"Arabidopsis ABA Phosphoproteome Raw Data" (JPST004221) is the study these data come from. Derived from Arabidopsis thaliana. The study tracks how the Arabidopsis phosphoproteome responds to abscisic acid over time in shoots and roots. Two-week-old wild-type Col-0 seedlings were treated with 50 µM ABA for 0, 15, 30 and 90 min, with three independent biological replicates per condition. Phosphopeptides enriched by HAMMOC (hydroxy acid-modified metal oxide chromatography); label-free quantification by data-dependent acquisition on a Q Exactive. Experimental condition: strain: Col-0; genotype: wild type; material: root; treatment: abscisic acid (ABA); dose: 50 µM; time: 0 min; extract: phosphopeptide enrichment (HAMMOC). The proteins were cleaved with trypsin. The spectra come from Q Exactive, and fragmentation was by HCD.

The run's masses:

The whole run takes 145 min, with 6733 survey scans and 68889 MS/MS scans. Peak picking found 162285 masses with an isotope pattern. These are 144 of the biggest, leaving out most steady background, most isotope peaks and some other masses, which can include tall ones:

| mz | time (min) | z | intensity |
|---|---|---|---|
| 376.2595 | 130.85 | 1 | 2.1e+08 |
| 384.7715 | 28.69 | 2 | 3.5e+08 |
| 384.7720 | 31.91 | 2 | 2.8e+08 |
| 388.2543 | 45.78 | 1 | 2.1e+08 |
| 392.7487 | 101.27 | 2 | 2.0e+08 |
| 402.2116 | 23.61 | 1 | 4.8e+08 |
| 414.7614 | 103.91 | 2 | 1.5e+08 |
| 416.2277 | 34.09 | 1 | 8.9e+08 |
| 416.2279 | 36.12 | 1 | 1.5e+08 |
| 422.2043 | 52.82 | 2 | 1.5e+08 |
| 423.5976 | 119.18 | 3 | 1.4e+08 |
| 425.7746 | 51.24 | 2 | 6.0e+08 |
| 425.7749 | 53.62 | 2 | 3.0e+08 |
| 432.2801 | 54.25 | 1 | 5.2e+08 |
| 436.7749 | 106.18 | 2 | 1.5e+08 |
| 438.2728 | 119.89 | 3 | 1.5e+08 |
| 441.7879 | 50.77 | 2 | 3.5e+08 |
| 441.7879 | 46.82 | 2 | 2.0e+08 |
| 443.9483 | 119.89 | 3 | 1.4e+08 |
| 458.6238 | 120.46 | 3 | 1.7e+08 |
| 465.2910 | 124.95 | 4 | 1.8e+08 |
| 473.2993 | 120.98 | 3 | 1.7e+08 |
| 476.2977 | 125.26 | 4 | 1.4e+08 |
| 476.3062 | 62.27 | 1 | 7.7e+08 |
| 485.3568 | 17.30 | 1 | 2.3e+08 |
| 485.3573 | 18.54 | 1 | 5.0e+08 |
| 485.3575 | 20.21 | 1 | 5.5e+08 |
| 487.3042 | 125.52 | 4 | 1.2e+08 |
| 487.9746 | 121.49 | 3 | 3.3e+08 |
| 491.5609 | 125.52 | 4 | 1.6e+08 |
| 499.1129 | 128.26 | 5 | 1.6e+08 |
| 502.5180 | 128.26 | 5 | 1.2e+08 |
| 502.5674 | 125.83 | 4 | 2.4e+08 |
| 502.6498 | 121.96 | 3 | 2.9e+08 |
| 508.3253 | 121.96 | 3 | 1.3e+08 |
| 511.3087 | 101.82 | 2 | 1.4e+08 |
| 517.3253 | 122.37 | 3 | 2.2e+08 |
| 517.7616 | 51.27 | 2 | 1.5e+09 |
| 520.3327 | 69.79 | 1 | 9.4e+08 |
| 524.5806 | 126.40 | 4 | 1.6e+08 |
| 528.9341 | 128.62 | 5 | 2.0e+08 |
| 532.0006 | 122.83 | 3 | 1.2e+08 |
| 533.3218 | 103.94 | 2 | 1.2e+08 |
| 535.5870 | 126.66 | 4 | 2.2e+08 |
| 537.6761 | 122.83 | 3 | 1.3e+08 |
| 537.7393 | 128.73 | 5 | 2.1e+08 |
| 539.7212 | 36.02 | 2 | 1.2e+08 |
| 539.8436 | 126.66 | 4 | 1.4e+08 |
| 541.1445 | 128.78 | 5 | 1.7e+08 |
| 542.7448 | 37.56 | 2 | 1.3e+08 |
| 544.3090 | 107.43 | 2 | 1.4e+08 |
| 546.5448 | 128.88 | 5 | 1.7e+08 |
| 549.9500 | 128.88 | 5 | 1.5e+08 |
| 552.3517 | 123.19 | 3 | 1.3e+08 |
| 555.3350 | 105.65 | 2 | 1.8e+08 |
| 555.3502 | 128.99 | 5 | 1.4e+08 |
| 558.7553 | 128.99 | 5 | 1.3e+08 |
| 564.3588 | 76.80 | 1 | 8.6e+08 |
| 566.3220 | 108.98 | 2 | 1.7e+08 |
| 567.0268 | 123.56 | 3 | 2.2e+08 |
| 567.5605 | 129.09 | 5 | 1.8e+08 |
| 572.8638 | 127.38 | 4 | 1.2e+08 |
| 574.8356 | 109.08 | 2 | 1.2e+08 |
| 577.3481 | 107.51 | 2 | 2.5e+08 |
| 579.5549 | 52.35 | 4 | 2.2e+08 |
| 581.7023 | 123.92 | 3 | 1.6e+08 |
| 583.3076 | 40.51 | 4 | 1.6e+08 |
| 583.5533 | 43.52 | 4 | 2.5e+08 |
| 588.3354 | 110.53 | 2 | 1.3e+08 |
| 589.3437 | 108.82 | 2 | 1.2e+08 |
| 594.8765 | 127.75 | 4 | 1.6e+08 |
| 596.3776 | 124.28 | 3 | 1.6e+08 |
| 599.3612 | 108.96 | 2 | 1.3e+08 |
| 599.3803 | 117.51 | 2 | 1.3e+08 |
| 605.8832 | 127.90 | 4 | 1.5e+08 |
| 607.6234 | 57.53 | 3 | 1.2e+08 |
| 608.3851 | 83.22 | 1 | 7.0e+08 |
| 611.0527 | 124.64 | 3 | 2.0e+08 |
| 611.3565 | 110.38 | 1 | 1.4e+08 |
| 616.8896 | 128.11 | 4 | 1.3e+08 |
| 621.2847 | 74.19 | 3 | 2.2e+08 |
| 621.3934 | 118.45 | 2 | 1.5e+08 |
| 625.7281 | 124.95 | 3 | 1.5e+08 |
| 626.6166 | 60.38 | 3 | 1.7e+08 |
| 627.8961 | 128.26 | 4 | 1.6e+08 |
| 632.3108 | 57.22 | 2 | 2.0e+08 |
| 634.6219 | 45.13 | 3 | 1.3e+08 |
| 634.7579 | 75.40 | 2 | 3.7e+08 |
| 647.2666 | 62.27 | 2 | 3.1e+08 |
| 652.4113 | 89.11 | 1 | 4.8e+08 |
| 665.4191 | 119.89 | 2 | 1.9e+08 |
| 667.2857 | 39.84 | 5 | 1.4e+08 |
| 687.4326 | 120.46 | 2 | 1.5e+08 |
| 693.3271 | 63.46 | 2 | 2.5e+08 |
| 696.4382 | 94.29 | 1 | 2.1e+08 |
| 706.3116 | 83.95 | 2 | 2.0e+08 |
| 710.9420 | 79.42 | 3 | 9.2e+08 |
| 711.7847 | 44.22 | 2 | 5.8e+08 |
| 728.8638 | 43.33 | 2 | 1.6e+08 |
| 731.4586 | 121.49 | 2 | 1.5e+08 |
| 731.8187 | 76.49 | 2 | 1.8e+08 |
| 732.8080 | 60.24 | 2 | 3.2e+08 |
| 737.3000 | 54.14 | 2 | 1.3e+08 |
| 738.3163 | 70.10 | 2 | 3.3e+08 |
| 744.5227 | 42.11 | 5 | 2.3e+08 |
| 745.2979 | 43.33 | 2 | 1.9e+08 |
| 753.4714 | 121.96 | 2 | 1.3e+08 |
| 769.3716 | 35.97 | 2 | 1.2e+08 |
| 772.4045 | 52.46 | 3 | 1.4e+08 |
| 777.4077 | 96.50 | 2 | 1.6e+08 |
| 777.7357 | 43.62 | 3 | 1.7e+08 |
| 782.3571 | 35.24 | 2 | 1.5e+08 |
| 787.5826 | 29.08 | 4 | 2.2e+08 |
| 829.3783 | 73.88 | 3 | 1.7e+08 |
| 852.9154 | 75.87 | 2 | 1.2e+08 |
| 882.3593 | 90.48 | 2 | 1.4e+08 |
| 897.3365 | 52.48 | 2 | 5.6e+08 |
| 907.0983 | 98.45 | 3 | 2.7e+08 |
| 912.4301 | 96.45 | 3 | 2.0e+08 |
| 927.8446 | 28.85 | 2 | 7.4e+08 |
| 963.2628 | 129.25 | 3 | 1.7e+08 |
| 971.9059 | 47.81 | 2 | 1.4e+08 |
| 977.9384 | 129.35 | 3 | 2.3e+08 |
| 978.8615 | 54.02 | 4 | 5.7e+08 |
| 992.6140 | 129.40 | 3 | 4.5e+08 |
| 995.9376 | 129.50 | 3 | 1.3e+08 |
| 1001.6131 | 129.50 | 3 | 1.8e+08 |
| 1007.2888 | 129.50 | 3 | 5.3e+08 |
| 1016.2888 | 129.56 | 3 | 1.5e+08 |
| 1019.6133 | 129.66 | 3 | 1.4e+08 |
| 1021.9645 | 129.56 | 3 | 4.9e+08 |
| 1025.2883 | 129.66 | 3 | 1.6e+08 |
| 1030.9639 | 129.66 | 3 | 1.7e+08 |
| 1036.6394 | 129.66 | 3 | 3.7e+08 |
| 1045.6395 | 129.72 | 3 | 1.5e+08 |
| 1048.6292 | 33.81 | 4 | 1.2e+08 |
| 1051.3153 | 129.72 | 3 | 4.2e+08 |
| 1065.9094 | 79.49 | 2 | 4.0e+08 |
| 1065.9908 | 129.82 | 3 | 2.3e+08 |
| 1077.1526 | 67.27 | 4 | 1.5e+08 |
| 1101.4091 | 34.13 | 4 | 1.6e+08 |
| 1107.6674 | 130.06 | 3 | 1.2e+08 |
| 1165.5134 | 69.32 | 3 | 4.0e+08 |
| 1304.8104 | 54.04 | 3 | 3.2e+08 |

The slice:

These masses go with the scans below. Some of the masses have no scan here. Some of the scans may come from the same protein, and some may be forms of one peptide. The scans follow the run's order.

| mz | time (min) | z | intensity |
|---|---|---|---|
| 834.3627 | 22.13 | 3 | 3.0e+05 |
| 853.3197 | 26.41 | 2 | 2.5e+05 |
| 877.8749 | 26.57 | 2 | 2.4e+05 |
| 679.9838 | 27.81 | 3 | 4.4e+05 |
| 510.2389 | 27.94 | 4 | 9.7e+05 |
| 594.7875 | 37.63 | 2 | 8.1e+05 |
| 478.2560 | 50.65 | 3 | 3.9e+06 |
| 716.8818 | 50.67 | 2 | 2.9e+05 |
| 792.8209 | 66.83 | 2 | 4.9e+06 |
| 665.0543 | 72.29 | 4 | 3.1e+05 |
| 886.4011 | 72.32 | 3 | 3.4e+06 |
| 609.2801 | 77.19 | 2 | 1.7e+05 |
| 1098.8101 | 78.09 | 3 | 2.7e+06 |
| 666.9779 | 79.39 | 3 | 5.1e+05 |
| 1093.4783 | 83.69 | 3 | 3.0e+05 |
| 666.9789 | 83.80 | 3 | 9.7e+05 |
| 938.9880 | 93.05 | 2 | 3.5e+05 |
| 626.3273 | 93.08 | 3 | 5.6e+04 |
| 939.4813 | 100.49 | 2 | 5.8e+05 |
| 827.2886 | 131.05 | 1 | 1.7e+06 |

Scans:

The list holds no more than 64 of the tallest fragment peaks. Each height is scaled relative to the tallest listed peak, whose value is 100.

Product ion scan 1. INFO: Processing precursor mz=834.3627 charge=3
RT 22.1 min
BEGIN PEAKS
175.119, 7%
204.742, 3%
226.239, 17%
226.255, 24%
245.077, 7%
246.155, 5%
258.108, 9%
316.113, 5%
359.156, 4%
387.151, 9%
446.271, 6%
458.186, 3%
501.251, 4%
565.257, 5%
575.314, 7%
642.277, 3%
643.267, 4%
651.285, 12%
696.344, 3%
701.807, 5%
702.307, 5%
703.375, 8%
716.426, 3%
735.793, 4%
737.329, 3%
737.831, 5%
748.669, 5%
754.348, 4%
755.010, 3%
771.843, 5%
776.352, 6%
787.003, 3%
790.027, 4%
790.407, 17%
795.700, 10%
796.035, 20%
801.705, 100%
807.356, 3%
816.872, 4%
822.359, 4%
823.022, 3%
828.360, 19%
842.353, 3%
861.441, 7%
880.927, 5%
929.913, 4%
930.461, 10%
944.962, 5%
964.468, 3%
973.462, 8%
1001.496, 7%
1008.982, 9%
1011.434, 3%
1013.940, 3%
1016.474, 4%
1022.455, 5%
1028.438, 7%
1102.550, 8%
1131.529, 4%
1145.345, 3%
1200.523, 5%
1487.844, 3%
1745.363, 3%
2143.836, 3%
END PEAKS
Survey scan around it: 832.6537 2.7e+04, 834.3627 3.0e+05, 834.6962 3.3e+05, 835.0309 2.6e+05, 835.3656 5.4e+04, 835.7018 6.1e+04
Interpreted peaks: y1 +R 175.119 | y2 +A 246.155 | y4 +TV 446.271 | y5 +E 575.314 | y6 +Q 703.375 | y7 +S 790.407 | y8 +A 861.441 | y9 +S[Phospho] 1028.438 | y11 +TA 1200.523 | y17++ 929.913 | y19++ +GQ 1022.455 | y22+++ +DEA 787.003 | b3 +AAD 258.108 | b4 +E 387.151 | b5 +A 458.186 | b7 +GQ 643.267 | b11++ 565.257 | b13++ +GD 651.285 | b14++ +T 701.807 | b15++ +A 737.329 | y9-H3PO4 930.461 | y10-H3PO4 1001.496 | y10-H3PO4++ 501.251 | y11-H3PO4 1102.550 | y14-NH3++ 735.793 | y16-H3PO4++ 816.872 | y17-H3PO4++ 880.927 | y18-H3PO4++ 944.962 | y19-H3PO4++ 973.462 | y19-NH3++ 1013.940 | y20-H3PO4++ 1008.982 | b13-H2O++ 642.277 | b16-H3PO4++ 771.843 | b17-H3PO4++ 807.356 | a4 359.156 | parent-H3PO4+++ 801.705 | parent-H2O+++ 828.360 | int. DE 245.077 | int. ADE 316.113 | b14++ M+1 702.307 | b15++ M+1 737.831
What it could be:
- AADEAGQKDKDGDTAS[Phospho]ASQETVAR (confidence 99%)
Source protein: 26S proteasome non-ATPase regulatory subunit 4 homolog (RPN10, P55034)

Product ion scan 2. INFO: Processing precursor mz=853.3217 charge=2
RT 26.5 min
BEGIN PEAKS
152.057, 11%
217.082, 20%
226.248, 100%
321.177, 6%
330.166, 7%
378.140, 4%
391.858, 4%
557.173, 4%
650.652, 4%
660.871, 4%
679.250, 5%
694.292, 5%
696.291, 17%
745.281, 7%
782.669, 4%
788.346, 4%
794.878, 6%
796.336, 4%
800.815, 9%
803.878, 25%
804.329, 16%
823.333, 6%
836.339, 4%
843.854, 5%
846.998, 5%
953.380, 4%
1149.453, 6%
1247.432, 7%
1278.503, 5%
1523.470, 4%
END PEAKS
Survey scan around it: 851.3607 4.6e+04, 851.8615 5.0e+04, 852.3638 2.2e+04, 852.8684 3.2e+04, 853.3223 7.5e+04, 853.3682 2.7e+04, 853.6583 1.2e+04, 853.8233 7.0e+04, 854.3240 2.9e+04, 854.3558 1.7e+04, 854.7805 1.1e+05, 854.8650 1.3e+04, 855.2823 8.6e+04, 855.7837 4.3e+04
Interpreted peaks: y3 +SSK 321.177 | y6 +EED 694.292 | y7 +E 823.333 | y10 +S[Phospho]QE 1247.432 | y12++ +LE 745.281 | b2 +SE 217.082 | b3 +L 330.166 | y10-H3PO4 1149.453 | y11-H3PO4 1278.503 | y12-H3PO4++ 696.291 | parent-H3PO4++ 804.329
What it could be:
- SELES[Phospho]QEEEEDSSK (confidence 90%)
Source protein: WEB family protein At5g16730, chloroplastic (At5g16730, Q9LFE4)

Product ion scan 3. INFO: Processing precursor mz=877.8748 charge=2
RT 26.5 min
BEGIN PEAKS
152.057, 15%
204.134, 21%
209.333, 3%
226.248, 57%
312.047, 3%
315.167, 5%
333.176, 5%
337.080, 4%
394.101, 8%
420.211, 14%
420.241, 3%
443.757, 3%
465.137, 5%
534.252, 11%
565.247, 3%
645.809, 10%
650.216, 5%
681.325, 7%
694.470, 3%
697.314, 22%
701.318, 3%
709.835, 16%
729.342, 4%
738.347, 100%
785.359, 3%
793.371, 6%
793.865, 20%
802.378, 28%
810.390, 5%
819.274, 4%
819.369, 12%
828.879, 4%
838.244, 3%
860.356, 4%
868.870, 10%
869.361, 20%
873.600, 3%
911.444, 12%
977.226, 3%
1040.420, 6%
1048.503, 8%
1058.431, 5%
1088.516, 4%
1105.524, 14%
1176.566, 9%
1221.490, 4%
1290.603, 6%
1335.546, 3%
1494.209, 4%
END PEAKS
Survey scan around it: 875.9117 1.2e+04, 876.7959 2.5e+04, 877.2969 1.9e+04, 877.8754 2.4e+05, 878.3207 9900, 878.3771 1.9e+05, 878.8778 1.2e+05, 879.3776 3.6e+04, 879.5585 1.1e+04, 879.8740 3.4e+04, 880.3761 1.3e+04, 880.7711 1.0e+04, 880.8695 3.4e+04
Interpreted peaks: y2 +GK 204.134 | y3 +E 333.176 | y4 +S 420.211 | y5 +N 534.252 | y6 +Y 697.314 | y7 +I 810.390 | y8 +T 911.444 | y9 +H 1048.503 | y10 +G 1105.524 | y11 +A 1176.566 | y12 +N 1290.603 | y12++ 645.809 | y13++ +A 681.325 | y14++ +G 709.835 | y15++ +G 738.347 | y16++ +Q 802.378 | b3 +C[Trioxidation]QG 337.080 | b4 +G 394.101 | b5 +A 465.137 | b7 +NA 650.216 | b11 1058.431 | b12 +Y 1221.490 | b13 +N 1335.546 | y3-H2O 315.167 | y7-NH3 793.371 | y14-NH3++ 701.318 | y15-H2O++ 729.342 | y16-NH3++ 793.865 | b11-H2O 1040.420 | parent-H2O++ 868.870 | parent-NH3++ 869.361
What it could be:
- C[Trioxidation]QGGANAGHTIYNSEGK (confidence 90%)
Source protein: Adenylosuccinate synthetase, chloroplastic (PURA, Q96529)

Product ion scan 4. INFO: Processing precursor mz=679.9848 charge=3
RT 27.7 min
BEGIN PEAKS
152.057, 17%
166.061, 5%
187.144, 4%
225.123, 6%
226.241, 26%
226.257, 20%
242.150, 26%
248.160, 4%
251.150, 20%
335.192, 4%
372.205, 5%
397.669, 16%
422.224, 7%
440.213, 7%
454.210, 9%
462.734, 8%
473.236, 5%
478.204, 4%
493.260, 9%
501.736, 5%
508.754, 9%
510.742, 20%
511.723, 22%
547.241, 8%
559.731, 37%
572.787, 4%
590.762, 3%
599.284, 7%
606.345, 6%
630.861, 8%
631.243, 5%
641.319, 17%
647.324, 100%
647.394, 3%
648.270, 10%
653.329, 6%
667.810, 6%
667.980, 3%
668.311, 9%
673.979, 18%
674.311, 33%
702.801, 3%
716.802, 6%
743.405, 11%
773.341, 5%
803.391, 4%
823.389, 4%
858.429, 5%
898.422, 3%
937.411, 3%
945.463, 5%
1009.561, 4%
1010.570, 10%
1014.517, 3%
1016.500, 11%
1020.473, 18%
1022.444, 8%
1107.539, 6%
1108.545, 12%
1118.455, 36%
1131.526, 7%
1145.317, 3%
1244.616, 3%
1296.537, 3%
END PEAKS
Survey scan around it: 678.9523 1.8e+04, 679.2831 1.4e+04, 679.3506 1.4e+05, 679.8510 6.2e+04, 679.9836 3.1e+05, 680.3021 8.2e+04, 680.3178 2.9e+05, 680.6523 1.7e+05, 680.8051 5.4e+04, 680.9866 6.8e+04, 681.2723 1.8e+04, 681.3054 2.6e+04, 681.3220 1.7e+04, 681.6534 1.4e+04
Interpreted peaks: y2 +TK 248.160 | y3 +S 335.192 | y4 +S 422.224 | y5 +A 493.260 | y6 +L 606.345 | y7 +H 743.405 | y7++ 372.205 | y8 +D 858.429 | y9 +S 945.463 | y9++ 473.236 | y10 +A 1016.500 | y10++ 508.754 | y11 +D 1131.526 | y12 +L 1244.616 | b6++ 397.669 | b7++ +L 454.210 | b8 +D 1022.444 | b8++ 511.723 | b9++ +A 547.241 | b10++ +S 590.762 | b11++ +D 648.270 | b12++ +H 716.802 | b13++ +L 773.341 | b8-H3PO4++ 462.734 | b11-H3PO4++ 599.284 | b12-H3PO4++ 667.810 | b15-H3PO4++ 803.391 | b17-H2O++ 937.411 | parent-H3PO4+++ 647.324 | parent-H2O+++ 673.979 | parent-NH3+++ 674.311 | int. HL 251.150 | b12-H3PO4++ M+1 668.311
What it could be:
- RRS[Phospho]EANLDASDHLASSTK (confidence 99%)
Source protein: Nudix hydrolase 3 (NUDT3, Q8L831)

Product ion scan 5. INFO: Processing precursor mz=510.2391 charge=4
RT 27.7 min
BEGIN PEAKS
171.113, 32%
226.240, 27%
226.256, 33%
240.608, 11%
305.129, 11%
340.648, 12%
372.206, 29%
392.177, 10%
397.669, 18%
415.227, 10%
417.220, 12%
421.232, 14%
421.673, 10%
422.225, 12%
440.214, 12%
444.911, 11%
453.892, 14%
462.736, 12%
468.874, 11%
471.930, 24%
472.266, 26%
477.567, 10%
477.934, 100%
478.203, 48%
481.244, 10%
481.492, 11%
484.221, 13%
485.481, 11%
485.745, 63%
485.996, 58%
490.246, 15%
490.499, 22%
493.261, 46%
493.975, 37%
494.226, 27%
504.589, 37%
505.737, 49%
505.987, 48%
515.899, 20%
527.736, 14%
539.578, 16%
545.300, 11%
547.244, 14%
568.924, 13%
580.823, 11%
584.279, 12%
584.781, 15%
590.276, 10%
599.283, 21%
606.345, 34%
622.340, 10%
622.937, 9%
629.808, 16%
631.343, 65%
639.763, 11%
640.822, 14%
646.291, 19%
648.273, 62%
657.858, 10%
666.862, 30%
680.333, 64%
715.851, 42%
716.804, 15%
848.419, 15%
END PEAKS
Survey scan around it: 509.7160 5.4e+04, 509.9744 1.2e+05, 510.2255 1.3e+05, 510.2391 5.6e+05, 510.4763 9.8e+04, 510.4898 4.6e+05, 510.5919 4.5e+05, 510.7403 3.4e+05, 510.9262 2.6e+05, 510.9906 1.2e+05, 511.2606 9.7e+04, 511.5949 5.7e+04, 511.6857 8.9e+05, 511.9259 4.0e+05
Same neutral mass as scan 4, in a different charge state and at about the same time. The peaks in common include scan 4's b6++, b9++, b11++, b12++, y4, y5, y6 and y7++.
Interpreted peaks: y4 422.225 | y5 +A 493.261 | y6 +L 606.345 | y7++ +H 372.206 | b3++ +RRS[Phospho] 240.608 | b4++ +E 305.129 | b5++ +A 340.648 | b6++ +N 397.669 | b9++ +LDA 547.244 | b11++ +SD 648.273 | b12++ +H 716.804 | b12+++ 478.203 | b13+++ +L 515.899 | b14+++ +A 539.578 | b8-H3PO4++ 462.736 | b11-H3PO4++ 599.283 | b11-NH3++ 639.763 | parent-H3PO4++++ 485.745 | parent-H2O++++ 505.737 | parent-NH3++++ 505.987 | parent-H3PO4++++ M+1 485.996
What it could be:
- RRS[Phospho]EANLDASDHLASSTK (confidence 99%)
Source protein: Nudix hydrolase 3 (NUDT3, Q8L831)

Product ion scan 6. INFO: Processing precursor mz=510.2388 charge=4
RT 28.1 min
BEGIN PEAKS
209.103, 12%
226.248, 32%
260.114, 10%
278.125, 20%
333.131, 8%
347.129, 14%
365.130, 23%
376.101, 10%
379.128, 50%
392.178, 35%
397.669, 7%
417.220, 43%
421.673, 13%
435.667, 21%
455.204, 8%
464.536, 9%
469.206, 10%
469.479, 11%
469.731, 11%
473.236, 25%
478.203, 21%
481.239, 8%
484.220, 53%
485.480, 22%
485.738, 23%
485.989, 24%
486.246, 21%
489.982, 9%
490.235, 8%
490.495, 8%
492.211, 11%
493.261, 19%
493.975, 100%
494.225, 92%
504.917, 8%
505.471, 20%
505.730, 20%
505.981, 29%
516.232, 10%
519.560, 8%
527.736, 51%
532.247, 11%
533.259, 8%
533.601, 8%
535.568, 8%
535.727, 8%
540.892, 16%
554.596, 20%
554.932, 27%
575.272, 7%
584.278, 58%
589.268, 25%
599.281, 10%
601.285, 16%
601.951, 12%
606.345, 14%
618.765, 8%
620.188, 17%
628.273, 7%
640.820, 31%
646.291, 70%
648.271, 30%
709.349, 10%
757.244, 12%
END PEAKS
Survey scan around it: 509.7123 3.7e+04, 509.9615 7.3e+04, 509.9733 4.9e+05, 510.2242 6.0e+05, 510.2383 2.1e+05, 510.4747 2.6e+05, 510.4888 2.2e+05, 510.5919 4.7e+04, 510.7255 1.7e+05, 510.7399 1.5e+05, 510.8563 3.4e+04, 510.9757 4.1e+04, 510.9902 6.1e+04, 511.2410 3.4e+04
The same precursor as scan 5 and at about the same time. The peaks in common include scan 5's b6++, b11++, b12+++, y5 and y6.
Interpreted peaks: y5 493.261 | y6 +L 606.345 | y9++ +SDH 473.236 | b6++ 397.669 | b11++ 648.271 | b12+++ +H 478.203 | b11-H3PO4++ 599.281 | parent-NH3++++ 505.981
What it could be:
- RRS[Phospho]EANLDASDHLASSTK (confidence 85%)
Source protein: Nudix hydrolase 3 (NUDT3, Q8L831)

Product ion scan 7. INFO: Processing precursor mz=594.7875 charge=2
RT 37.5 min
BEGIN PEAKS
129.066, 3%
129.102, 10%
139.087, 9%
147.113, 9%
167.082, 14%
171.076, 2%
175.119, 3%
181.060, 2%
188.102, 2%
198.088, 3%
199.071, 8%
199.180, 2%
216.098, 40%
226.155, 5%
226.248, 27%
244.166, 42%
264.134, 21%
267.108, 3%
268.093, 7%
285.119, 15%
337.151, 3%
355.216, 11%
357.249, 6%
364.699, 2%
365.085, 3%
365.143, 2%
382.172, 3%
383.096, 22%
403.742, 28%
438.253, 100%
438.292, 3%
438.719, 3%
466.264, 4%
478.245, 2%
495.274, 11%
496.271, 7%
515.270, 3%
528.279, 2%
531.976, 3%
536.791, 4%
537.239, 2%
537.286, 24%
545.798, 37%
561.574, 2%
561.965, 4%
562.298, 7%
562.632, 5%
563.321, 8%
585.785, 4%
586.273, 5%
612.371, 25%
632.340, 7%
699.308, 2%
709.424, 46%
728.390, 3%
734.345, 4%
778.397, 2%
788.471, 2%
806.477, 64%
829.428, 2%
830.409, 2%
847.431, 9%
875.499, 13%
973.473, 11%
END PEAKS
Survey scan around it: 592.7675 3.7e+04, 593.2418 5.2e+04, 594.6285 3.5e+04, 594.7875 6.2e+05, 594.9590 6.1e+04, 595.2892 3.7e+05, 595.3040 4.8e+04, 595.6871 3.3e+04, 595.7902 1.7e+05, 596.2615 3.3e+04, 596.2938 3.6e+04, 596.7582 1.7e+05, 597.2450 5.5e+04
Interpreted peaks: y1 +K 147.113 | y2 +P 244.166 | y3 +L 357.249 | y6 +PSA 612.371 | y7 +P 709.424 | y7++ 355.216 | y8 +P 806.477 | y8++ 403.742 | y9 +S[Phospho] 973.473 | b2 +TN 216.098 | b3 +S[Phospho] 383.096 | y1-H2O 129.102 | y2-H2O 226.155 | y8-H2O 788.471 | y9-H3PO4 875.499 | y9-H3PO4++ 438.253 | y10-H3PO4++ 495.274 | b2-H2O 198.088 | b2-NH3 199.071 | b3-H3PO4 285.119 | b3-H2O 365.085 | b4-H3PO4 382.172 | b8-H3PO4 734.345 | b9-H3PO4 847.431 | a2 188.102 | parent-H3PO4++ 545.798 | parent-H2O++ 585.785 | parent-NH3++ 586.273 | int. PPSAL 466.264 | int. PPPSAL 563.321
What it could be:
- TNS[Phospho]PPPSALPK (confidence 99%)
Source protein: Transmembrane protein (At1g10990, Q3EDE7)

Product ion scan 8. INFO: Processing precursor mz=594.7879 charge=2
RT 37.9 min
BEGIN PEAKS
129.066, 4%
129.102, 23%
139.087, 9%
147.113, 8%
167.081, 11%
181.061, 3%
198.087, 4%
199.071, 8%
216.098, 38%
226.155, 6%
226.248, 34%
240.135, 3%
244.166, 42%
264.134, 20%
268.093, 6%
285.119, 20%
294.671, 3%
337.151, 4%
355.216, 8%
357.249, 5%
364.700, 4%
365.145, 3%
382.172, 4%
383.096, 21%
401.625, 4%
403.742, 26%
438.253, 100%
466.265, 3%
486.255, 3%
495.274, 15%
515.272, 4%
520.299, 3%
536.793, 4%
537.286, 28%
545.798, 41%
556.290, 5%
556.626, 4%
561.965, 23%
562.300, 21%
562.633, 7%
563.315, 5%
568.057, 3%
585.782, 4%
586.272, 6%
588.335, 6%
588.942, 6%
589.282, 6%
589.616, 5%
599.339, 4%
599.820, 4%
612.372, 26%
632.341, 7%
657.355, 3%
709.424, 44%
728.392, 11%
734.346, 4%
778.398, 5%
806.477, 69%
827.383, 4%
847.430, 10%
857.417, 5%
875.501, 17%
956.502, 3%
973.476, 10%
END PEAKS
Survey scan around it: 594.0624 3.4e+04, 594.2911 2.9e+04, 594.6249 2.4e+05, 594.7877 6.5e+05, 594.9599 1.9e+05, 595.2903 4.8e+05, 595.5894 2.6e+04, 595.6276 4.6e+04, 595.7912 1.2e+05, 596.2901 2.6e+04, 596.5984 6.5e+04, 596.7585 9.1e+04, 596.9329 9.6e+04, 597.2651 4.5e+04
The same precursor as scan 7 and at about the same time. Recurring here: scan 7's y2, y3, y6, y7, y7++, y8, y8++ and y9.
Interpreted peaks: y1 +K 147.113 | y2 +P 244.166 | y3 +L 357.249 | y6 +PSA 612.372 | y7 +P 709.424 | y7++ 355.216 | y8 +P 806.477 | y8++ 403.742 | y9 +S[Phospho] 973.476 | b2 +TN 216.098 | b3 +S[Phospho] 383.096 | y1-H2O 129.102 | y2-H2O 226.155 | y9-H3PO4 875.501 | y9-H3PO4++ 438.253 | y10-H3PO4++ 495.274 | b2-H2O 198.087 | b2-NH3 199.071 | b3-H3PO4 285.119 | b4-H3PO4 382.172 | b8-H3PO4 734.346 | b9-H3PO4 847.430 | parent-H3PO4++ 545.798 | parent-H2O++ 585.782 | parent-NH3++ 586.272 | int. PPSAL 466.265 | int. PPPSAL 563.315
What it could be:
- TNS[Phospho]PPPSALPK (confidence 99%)
Source protein: Transmembrane protein (At1g10990, Q3EDE7)

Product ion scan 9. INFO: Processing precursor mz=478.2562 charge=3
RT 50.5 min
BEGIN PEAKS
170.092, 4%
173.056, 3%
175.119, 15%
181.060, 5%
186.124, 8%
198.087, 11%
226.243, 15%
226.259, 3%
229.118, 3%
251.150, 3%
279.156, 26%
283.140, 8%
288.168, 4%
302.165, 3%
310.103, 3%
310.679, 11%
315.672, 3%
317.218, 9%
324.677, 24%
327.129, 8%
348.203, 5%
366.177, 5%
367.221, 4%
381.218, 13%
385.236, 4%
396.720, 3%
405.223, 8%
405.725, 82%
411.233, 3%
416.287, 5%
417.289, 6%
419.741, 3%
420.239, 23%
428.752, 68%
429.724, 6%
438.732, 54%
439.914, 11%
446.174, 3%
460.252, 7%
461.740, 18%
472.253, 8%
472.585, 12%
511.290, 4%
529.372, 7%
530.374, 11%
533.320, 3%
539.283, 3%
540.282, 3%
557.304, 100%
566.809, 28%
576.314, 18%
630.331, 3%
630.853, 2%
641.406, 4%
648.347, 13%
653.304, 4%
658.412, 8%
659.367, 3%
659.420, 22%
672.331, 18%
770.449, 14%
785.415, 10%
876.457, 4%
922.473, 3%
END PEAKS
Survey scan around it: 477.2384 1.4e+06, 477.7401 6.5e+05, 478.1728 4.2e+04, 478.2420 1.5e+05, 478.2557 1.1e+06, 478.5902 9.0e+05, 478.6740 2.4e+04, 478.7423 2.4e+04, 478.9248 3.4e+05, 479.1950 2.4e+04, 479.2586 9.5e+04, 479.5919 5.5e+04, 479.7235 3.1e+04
Interpreted peaks: y1 +R 175.119 | y4 +GLD 460.252 | y5 +P 557.304 | y5++ 279.156 | y6 +D 672.331 | y7 +L 785.415 | y8 +H 922.473 | y8++ 461.740 | y10++ +PL 566.809 | y11++ +K 630.853 | y12++ +G 659.367 | y12+++ 439.914 | b2 +N[Deamidated]G 173.056 | b5 +KPL 511.290 | b6 +H 648.347 | b6++ 324.677 | b7++ +L 381.218 | b8 +D 876.457 | b8++ 438.732 | y5-NH3 540.282 | b3-H2O 283.140 | b6-H2O 630.331 | b6-H2O++ 315.672 | b8-H2O++ 429.724 | parent-H2O+++ 472.253 | parent-NH3+++ 472.585 | int. GK 186.124 | int. LD 229.118 | int. LH 251.150 | int. PLH 348.203 | int. HLD 366.177 | int. PLHLD 576.314
What it could be:
- N[Deamidated]GKPLHLDPGLDR (confidence 99%)
Source protein: Histone deacetylase HDT3 (HDT3, Q9LZR5)

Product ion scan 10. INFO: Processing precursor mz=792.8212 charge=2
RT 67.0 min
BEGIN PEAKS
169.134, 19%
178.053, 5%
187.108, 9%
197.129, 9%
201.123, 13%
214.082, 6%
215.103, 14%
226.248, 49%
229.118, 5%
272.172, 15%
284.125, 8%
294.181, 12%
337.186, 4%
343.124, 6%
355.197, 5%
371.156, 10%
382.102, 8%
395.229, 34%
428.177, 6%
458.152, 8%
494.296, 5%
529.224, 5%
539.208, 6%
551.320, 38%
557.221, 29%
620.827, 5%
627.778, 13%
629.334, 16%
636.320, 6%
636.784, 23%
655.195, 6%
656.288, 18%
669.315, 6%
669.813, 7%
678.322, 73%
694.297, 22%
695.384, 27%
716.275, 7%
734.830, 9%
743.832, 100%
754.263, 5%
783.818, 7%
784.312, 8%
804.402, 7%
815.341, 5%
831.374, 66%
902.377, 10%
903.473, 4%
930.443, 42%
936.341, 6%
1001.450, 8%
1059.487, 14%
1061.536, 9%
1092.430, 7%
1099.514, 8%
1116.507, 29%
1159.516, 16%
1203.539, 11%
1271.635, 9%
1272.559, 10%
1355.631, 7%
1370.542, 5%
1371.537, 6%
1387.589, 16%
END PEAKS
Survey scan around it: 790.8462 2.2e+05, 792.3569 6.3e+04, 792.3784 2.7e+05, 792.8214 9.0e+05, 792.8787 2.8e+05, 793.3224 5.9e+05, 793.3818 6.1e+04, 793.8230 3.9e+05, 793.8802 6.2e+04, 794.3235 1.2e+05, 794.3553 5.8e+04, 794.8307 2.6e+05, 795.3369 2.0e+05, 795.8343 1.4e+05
Interpreted peaks: nothing assigned
What it could be: unassigned

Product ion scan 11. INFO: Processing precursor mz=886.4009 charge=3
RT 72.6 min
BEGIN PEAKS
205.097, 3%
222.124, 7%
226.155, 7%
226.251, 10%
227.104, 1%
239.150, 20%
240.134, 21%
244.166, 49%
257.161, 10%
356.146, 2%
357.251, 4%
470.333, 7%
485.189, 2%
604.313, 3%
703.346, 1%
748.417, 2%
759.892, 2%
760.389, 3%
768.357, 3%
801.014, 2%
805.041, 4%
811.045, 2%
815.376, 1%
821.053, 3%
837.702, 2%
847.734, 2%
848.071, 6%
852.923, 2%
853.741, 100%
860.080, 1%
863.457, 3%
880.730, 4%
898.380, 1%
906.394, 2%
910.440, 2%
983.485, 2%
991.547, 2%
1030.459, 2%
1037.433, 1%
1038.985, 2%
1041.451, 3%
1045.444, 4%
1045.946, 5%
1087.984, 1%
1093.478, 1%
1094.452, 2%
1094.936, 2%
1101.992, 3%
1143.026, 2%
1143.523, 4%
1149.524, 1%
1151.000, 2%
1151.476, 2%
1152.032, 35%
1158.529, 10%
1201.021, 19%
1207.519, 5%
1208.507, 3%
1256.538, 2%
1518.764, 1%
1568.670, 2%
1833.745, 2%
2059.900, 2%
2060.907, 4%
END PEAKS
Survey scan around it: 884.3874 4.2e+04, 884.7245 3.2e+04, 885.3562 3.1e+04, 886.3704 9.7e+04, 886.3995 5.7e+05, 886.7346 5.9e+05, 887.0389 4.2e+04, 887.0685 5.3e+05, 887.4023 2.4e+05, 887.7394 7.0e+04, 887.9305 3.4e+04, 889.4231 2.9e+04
Interpreted peaks: y2 +PK 244.166 | y3 +L 357.251 | y4 +L 470.333 | y6 +YD 748.417 | y7 +D 863.457 | y8 +K 991.547 | y10++ +SE 604.313 | y18++ 1087.984 | y20++ +PE 1201.021 | y20+++ 801.014 | b2 +KQ 257.161 | b9 1041.451 | b20++ 1207.519 | y2-H2O 226.155 | y12-H3PO4++ 703.346 | y13-H3PO4 1518.764 | y13-H3PO4++ 759.892 | y15-H3PO4++ 852.923 | y18-H3PO4++ 1038.985 | y20-H3PO4++ 1152.032 | y21-NH3++ 1256.538 | b2-H2O 239.150 | b2-NH3 240.134 | b14-H3PO4 1568.670 | b16-H3PO4++ 906.394 | b18-H3PO4++ 1045.444 | b19-H3PO4++ 1101.992 | b20-H3PO4++ 1158.529 | parent-H3PO4+++ 853.741 | parent-NH3+++ 880.730 | int. PE 227.104 | int. PEE 356.146 | int. PEEE 485.189 | y13-H3PO4++ M+1 760.389 | b18-H3PO4++ M+1 1045.946
What it could be:
- KQPEEENGELS[Phospho]ESEKDYDLLPK (confidence 90%)
- KQPEEENGELSES[Phospho]EKDYDLLPK (confidence 10%)
Source protein: WEB family protein At5g16730, chloroplastic (At5g16730, Q9LFE4)

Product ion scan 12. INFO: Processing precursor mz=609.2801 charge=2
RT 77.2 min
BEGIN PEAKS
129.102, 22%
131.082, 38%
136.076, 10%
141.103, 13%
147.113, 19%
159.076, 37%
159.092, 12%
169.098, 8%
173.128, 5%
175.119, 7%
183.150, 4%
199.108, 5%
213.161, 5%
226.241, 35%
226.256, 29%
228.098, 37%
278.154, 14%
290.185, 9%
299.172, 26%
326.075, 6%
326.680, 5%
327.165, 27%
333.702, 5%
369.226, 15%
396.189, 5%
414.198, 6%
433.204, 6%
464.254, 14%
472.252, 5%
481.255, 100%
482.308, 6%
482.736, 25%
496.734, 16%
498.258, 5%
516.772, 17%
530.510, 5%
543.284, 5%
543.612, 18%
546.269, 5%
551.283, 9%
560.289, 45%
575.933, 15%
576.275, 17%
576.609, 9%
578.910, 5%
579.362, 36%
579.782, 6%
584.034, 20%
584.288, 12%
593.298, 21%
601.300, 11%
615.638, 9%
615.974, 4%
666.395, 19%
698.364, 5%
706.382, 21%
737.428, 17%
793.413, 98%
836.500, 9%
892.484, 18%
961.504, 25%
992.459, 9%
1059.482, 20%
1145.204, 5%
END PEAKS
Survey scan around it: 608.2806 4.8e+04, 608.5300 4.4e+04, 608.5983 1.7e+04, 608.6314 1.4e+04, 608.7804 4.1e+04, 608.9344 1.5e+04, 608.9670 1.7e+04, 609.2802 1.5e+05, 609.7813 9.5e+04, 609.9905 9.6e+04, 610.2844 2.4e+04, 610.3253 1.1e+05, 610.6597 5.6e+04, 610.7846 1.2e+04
Interpreted peaks: y1 +K 147.113 | y2 +M 278.154 | y4 +SV 464.254 | y5 +E 593.298 | y6 +L 706.382 | y7 +S 793.413 | y8 +V 892.484 | y9 +S[Phospho] 1059.482 | b2 +SA 159.076 | b3 +S[Phospho] 326.075 | y1-H2O 129.102 | y5-NH3 576.275 | y9-H3PO4 961.504 | y9-H3PO4++ 481.255 | y10-H3PO4++ 516.772 | b3-H3PO4 228.098 | b4-H3PO4 327.165 | b5-H3PO4 414.198 | a2 131.082 | parent-H3PO4++ 560.289
What it could be:
- SAS[Phospho]VSLESVMK (confidence 99%)
Source protein: WEB family protein At5g16730, chloroplastic (At5g16730, Q9LFE4)

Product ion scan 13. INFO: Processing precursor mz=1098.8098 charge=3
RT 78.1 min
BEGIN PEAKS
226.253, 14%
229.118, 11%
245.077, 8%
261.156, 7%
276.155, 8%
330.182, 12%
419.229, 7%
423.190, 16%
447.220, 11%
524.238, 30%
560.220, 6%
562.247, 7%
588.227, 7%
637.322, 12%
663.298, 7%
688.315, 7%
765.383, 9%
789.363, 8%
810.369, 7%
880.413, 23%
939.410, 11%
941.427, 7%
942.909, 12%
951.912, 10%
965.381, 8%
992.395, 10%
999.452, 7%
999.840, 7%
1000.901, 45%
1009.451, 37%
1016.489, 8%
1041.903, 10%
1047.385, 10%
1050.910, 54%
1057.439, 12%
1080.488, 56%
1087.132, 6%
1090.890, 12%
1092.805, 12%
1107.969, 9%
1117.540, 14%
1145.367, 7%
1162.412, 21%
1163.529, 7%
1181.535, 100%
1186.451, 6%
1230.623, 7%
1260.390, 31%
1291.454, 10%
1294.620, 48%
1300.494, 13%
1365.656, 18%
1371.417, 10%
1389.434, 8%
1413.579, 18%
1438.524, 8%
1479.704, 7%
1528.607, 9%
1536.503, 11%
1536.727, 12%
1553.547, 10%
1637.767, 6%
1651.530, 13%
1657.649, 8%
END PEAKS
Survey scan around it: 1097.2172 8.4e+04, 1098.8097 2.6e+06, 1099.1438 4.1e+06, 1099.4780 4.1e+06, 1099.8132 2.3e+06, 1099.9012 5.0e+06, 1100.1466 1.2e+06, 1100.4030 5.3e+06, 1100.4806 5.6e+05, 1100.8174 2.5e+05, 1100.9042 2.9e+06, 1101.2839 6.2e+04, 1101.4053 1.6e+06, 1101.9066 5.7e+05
Interpreted peaks: y2 +EK 276.155 | y3 +M[Oxidation] 423.190 | y4 +T 524.238 | y5 +L 637.322 | y6 +Q 765.383 | y7 +D 880.413 | y8 +E 1009.451 | y9 +A 1080.488 | y10 +T 1181.535 | y11 +L 1294.620 | y12 +A 1365.656 | y13 +N 1479.704 | y14 +G 1536.727 | y15 +T 1637.767 | y17++ +DE 941.427 | b2 +ID 229.118 | b5 +ESD 560.220 | b6 +K 688.315 | b7 +T 789.363 | b10 +S[Phospho]TE 1186.451 | b11 +N 1300.494 | b12 +I 1413.579 | b13 +D 1528.607 | b14 +E 1657.649 | b17++ +TGN 965.381 | b18++ +A 1000.901 | b19++ +L 1057.439 | b20++ +T 1107.969 | y9-CH4SO 1016.489 | y10-CH4SO 1117.540 | y10-H2O 1163.529 | y11-CH4SO 1230.623 | b18-H3PO4++ 951.912 | b18-NH3++ 992.395 | parent-H2O+++ 1092.805 | int. DE 245.077
What it could be:
- IDESDKTS[Phospho]TENIDETGNALTAEDQLTM[Oxidation]EK (confidence 80%)
- IDESDKTST[Phospho]ENIDETGNALTAEDQLTM[Oxidation]EK (confidence 15%)
Source protein: WEB family protein At5g16730, chloroplastic (At5g16730, Q9LFE4)

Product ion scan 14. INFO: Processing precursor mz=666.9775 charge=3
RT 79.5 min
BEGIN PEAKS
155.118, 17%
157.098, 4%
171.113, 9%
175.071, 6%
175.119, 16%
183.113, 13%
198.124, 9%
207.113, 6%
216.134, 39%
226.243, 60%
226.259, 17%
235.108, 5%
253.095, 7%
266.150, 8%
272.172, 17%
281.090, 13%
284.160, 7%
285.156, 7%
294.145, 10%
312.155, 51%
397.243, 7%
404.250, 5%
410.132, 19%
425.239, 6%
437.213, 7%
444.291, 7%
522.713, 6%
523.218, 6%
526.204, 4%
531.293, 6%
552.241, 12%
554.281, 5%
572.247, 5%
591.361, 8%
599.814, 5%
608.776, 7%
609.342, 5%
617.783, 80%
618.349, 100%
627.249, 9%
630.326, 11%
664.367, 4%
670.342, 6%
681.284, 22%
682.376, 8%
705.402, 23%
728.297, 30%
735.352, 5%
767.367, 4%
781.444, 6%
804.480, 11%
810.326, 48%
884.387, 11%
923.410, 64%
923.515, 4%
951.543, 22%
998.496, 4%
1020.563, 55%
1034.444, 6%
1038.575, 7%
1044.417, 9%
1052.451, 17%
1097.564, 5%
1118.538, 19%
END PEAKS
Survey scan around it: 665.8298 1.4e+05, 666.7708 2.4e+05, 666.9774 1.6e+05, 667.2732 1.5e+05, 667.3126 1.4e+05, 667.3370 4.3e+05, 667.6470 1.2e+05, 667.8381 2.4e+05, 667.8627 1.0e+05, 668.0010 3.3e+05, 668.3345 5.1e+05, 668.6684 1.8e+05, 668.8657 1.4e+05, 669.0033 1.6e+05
Interpreted peaks: y1 +R 175.119 | y2 +P 272.172 | y4 +SS[Phospho] 526.204 | y5 +T 627.249 | y6 +T 728.297 | y8 +GV 884.387 | y9 +C[Carbamidomethyl] 1044.417 | y9++ 522.713 | y10++ +V 572.247 | b2 +SS 175.071 | b7 670.342 | y6-H3PO4 630.326 | y9++ M+1 523.218
What it could be:
- SSPPTSLSVVC[Carbamidomethyl]GVTTSS[Phospho]PR (confidence 65%)
- SSPPTSLSVVC[Carbamidomethyl]GVTTS[Phospho]SPR (confidence 30%)
Source protein: hypothetical protein (AXX17_At5g30760, A0A178UJI8)

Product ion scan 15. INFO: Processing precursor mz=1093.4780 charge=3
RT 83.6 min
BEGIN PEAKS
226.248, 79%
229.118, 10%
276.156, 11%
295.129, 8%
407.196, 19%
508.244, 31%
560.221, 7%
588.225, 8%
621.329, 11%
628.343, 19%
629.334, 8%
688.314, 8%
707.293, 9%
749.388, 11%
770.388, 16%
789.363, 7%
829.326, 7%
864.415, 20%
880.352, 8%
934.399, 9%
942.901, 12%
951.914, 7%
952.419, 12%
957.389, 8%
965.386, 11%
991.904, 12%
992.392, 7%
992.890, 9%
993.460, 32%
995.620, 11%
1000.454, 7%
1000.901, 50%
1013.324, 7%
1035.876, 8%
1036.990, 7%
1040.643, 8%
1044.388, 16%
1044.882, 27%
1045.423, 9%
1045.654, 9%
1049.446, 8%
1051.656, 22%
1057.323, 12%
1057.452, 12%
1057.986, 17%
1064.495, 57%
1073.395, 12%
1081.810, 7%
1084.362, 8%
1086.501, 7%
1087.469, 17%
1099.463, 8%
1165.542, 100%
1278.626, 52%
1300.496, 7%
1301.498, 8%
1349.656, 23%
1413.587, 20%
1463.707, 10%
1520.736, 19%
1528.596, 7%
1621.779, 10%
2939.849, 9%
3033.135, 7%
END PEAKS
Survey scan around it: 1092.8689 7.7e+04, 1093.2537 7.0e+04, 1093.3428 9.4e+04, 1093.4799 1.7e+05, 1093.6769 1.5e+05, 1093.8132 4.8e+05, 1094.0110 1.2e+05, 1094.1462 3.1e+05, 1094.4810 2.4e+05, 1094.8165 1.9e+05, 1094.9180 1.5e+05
Interpreted peaks: y2 +EK 276.156 | y3 +M 407.196 | y4 +T 508.244 | y5 +L 621.329 | y6 +Q 749.388 | y7 +D 864.415 | y8 +E 993.460 | y9 +A 1064.495 | y10 +T 1165.542 | y11 +L 1278.626 | y12 +A 1349.656 | y13 +N 1463.707 | y14 +G 1520.736 | y15 +T 1621.779 | b2 +ID 229.118 | b5 +ESD 560.221 | b6 +K 688.314 | b7 +T 789.363 | b11 1300.496 | b12 +I 1413.587 | b12++ 707.293 | b13 +D 1528.596 | b14++ +E 829.326 | b17++ +TGN 965.386 | b18++ +A 1000.901 | b19++ +L 1057.452 | b18-H3PO4++ 951.914 | b18-H2O++ 991.904 | b18-NH3++ 992.392 | b20-NH3++ 1099.463 | parent-H2O+++ 1087.469 | b18-H3PO4++ M+1 952.419 | b18-NH3++ M+1 992.890 | b11 M+1 1301.498
What it could be:
- IDESDKTS[Phospho]TENIDETGNALTAEDQLTMEK (confidence 70%)
- IDESDKTST[Phospho]ENIDETGNALTAEDQLTMEK (confidence 25%)
Source protein: WEB family protein At5g16730, chloroplastic (At5g16730, Q9LFE4)

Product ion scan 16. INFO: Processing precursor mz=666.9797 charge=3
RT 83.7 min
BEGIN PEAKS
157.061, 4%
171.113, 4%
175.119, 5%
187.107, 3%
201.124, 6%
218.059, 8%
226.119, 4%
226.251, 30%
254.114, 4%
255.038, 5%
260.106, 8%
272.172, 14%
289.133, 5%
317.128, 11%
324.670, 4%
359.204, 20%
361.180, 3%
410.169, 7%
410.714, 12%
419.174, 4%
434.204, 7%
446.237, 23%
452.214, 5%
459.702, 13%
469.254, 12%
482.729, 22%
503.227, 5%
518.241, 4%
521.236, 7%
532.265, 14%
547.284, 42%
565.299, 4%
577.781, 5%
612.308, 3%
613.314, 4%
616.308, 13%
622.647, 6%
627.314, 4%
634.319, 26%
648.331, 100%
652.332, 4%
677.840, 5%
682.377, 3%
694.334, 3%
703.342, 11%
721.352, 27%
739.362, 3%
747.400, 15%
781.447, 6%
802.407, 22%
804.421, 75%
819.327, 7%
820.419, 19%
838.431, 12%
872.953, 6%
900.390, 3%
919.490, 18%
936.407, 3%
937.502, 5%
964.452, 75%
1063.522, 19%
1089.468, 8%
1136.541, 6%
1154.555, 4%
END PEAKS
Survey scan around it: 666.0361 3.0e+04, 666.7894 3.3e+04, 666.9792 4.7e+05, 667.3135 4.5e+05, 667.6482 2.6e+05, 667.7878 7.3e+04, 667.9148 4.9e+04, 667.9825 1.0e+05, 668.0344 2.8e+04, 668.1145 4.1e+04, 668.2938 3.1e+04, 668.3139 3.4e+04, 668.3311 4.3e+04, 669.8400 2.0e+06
Interpreted peaks: y1 +R 175.119 | y2 +P 272.172 | y3 +S 359.204 | y4 +S 446.237 | y5 +T 547.284 | y6 +T 648.331 | y6++ 324.670 | y7 +V 747.400 | y8 +G 804.421 | y9 +C[Carbamidomethyl] 964.452 | y9++ 482.729 | y10 +V 1063.522 | y10++ 532.265 | y17++ 872.953 | b2 +SS[Phospho] 255.038 | b9 936.407 | y12-H2O++ 616.308 | b2-H3PO4 157.061 | b3-H3PO4 254.114 | b5-H3PO4 452.214 | b7-H3PO4 652.332 | b8-H3PO4 739.362 | b8-H2O 819.327 | b9-H3PO4 838.431 | b10-H3PO4 937.502 | b12-H3PO4 1154.555 | parent-H3PO4+++ 634.319 | int. SV 187.107 | int. SL 201.124 | int. C[Carbamidomethyl]G 218.059 | int. VC[Carbamidomethyl] 260.106 | int. VC[Carbamidomethyl]G 317.128
What it could be:
- SS[Phospho]PPTSLSVVC[Carbamidomethyl]GVTTSSPR (confidence 75%)
- S[Phospho]SPPTSLSVVC[Carbamidomethyl]GVTTSSPR (confidence 20%)
Source protein: hypothetical protein (AXX17_At5g30760, A0A178UJI8)

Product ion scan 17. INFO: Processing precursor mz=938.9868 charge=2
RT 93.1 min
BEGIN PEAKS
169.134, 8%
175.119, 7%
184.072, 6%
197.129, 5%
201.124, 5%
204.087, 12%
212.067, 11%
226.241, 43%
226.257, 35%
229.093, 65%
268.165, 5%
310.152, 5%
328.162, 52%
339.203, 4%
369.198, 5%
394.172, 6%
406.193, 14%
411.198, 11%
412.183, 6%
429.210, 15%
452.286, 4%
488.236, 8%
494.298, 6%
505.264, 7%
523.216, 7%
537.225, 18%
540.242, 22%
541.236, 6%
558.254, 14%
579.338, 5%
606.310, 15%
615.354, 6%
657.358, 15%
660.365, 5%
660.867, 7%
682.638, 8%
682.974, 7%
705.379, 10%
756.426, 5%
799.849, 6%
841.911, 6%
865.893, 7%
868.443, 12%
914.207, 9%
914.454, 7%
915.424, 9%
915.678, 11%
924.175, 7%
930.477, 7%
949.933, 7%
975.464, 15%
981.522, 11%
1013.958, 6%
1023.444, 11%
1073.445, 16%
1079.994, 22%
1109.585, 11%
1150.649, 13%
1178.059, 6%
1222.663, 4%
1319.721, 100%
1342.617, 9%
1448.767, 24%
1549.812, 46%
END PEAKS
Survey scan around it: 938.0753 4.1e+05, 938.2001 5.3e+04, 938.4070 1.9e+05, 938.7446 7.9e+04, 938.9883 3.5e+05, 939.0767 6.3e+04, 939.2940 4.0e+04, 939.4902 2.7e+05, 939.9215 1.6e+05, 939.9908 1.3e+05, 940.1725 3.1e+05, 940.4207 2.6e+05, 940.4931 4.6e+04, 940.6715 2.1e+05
Interpreted peaks: y4 406.193 | y5 +V 505.264 | y6 +T 606.310 | y7 +V 705.379 | y8 +Y 868.443 | y9 +L 981.522 | y10 +Q 1109.585 | y11 +I 1222.663 | y12 +P 1319.721 | y12++ 660.365 | y13 +E 1448.767 | y14 +T 1549.812 | b2 +NN 229.093 | b3 +V 328.162 | b4 +T 429.210 | b5 +E 558.254 | y5-NH3 488.236 | b2-NH3 212.067 | b3-H2O 310.152 | b4-H2O 411.198 | b4-NH3 412.183 | b5-H2O 540.242 | parent-NH3++ 930.477 | int. VT 201.124 | int. PIQ 339.203 | int. PIQL 452.286 | int. PIQLY 615.354 | y12++ M+1 660.867
What it could be:
- NNVTEPIQLYVTVGSDK (confidence 99%)
Source protein: Histone deacetylase HDT3 (HDT3, Q9LZR5)

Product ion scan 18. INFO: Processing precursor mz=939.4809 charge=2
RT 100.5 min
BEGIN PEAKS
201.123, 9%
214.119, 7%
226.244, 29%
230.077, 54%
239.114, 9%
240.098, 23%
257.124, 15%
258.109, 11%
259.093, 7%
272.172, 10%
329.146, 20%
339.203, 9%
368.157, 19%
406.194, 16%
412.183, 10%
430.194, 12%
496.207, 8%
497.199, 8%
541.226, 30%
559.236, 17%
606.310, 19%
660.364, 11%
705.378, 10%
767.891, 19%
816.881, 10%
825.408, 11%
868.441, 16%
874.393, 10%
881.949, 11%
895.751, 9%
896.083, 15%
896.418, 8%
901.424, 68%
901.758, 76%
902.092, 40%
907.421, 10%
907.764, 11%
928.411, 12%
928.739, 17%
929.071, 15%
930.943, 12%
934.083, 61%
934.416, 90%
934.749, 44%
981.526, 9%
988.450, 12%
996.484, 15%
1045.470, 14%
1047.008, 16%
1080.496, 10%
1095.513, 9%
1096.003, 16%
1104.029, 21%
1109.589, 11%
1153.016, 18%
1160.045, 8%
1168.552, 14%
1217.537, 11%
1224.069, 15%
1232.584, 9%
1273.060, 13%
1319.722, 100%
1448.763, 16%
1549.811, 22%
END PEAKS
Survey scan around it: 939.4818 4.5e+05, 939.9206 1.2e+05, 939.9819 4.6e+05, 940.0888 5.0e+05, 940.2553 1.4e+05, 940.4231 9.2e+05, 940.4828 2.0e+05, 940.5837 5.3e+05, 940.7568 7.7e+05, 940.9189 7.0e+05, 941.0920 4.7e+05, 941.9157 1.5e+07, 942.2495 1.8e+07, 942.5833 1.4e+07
Against scan 17, the neutral mass is about 0.99 Da heavier. Shared peaks include scan 17's y7, y8, y9, y10, y12, y12++, y13 and y14. Moved by the same mass: scan 17's b2 to 230.077, b3 to 329.146, b4 to 430.194, b5 to 559.236.
Interpreted peaks: y4 406.194 | y6 +TV 606.310 | y7 +V 705.378 | y8 +Y 868.441 | y9 +L 981.526 | y10 +Q 1109.589 | y12 +PI 1319.722 | y12++ 660.364 | y13 +E 1448.763 | y14 +T 1549.811 | b2 +NN[Deamidated] 230.077 | b3 +V 329.146 | b4 +T 430.194 | b5 +E 559.236 | b4-H2O 412.183 | b5-H2O 541.226 | int. PIQ 339.203
What it could be:
- NN[Deamidated]VTEPIQLYVTVGSDK (confidence 65%)
- N[Deamidated]NVTEPIQLYVTVGSDK (confidence 35%)
Source protein: Histone deacetylase HDT3 (HDT3, Q9LZR5)

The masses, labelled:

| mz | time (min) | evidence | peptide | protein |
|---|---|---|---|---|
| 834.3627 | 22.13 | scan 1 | AADEAGQKDKDGDTAS[Phospho]ASQETVAR | RPN10 |
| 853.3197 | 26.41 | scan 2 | SELES[Phospho]QEEEEDSSK | At5g16730 |
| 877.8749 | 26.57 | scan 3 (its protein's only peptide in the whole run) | C[Trioxidation]QGGANAGHTIYNSEGK | PURA (rests on one peptide) |
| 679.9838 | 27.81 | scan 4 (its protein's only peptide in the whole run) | RRS[Phospho]EANLDASDHLASSTK | NUDT3 (rests on one peptide) |
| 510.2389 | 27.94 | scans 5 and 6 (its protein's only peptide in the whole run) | RRS[Phospho]EANLDASDHLASSTK | NUDT3 (rests on one peptide) |
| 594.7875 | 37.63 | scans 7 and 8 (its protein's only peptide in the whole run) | TNS[Phospho]PPPSALPK | Transmembrane protein (Q3EDE7) (rests on one peptide) |
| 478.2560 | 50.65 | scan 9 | N[Deamidated]GKPLHLDPGLDR | HDT3 |
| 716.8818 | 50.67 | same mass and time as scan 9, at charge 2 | N[Deamidated]GKPLHLDPGLDR | HDT3 |
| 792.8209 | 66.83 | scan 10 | unknown | - |
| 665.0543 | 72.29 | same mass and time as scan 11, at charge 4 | KQPEEENGELS[Phospho]ESEKDYDLLPK (site uncertain) | At5g16730 |
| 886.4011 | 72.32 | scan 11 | KQPEEENGELS[Phospho]ESEKDYDLLPK (site uncertain) | At5g16730 |
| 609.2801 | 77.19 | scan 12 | SAS[Phospho]VSLESVMK | At5g16730 |
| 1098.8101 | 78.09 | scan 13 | IDESDKTS[Phospho]TENIDETGNALTAEDQLTM[Oxidation]EK (site uncertain) | At5g16730 |
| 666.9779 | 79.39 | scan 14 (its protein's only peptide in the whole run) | SSPPTSLSVVC[Carbamidomethyl]GVTTSS[Phospho]PR (site uncertain) | hypothetical protein (A0A178UJI8) (rests on one peptide) |
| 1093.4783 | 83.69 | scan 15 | IDESDKTS[Phospho]TENIDETGNALTAEDQLTMEK (site uncertain) | At5g16730 |
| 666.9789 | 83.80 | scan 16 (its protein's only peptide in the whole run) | SS[Phospho]PPTSLSVVC[Carbamidomethyl]GVTTSSPR (site uncertain) | hypothetical protein (A0A178UJI8) (rests on one peptide) |
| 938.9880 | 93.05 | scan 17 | NNVTEPIQLYVTVGSDK | HDT3 |
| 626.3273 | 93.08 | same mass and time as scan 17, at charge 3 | NNVTEPIQLYVTVGSDK | HDT3 |
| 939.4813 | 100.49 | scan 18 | NN[Deamidated]VTEPIQLYVTVGSDK (site uncertain) | HDT3 |
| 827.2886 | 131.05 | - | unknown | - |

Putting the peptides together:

- Scans 2, 11, 12, 13 and 15: 4 peptides of WEB family protein At5g16730, chloroplastic (At5g16730, Q9LFE4). These scans cover residues 342-352, 669-690 and 786-828 of its 853 residues.
- Scans 9, 17 and 18: 2 peptides of Histone deacetylase HDT3 (HDT3, Q9LZR5). These scans cover residues 10-22 and 36-52 of its 294 residues.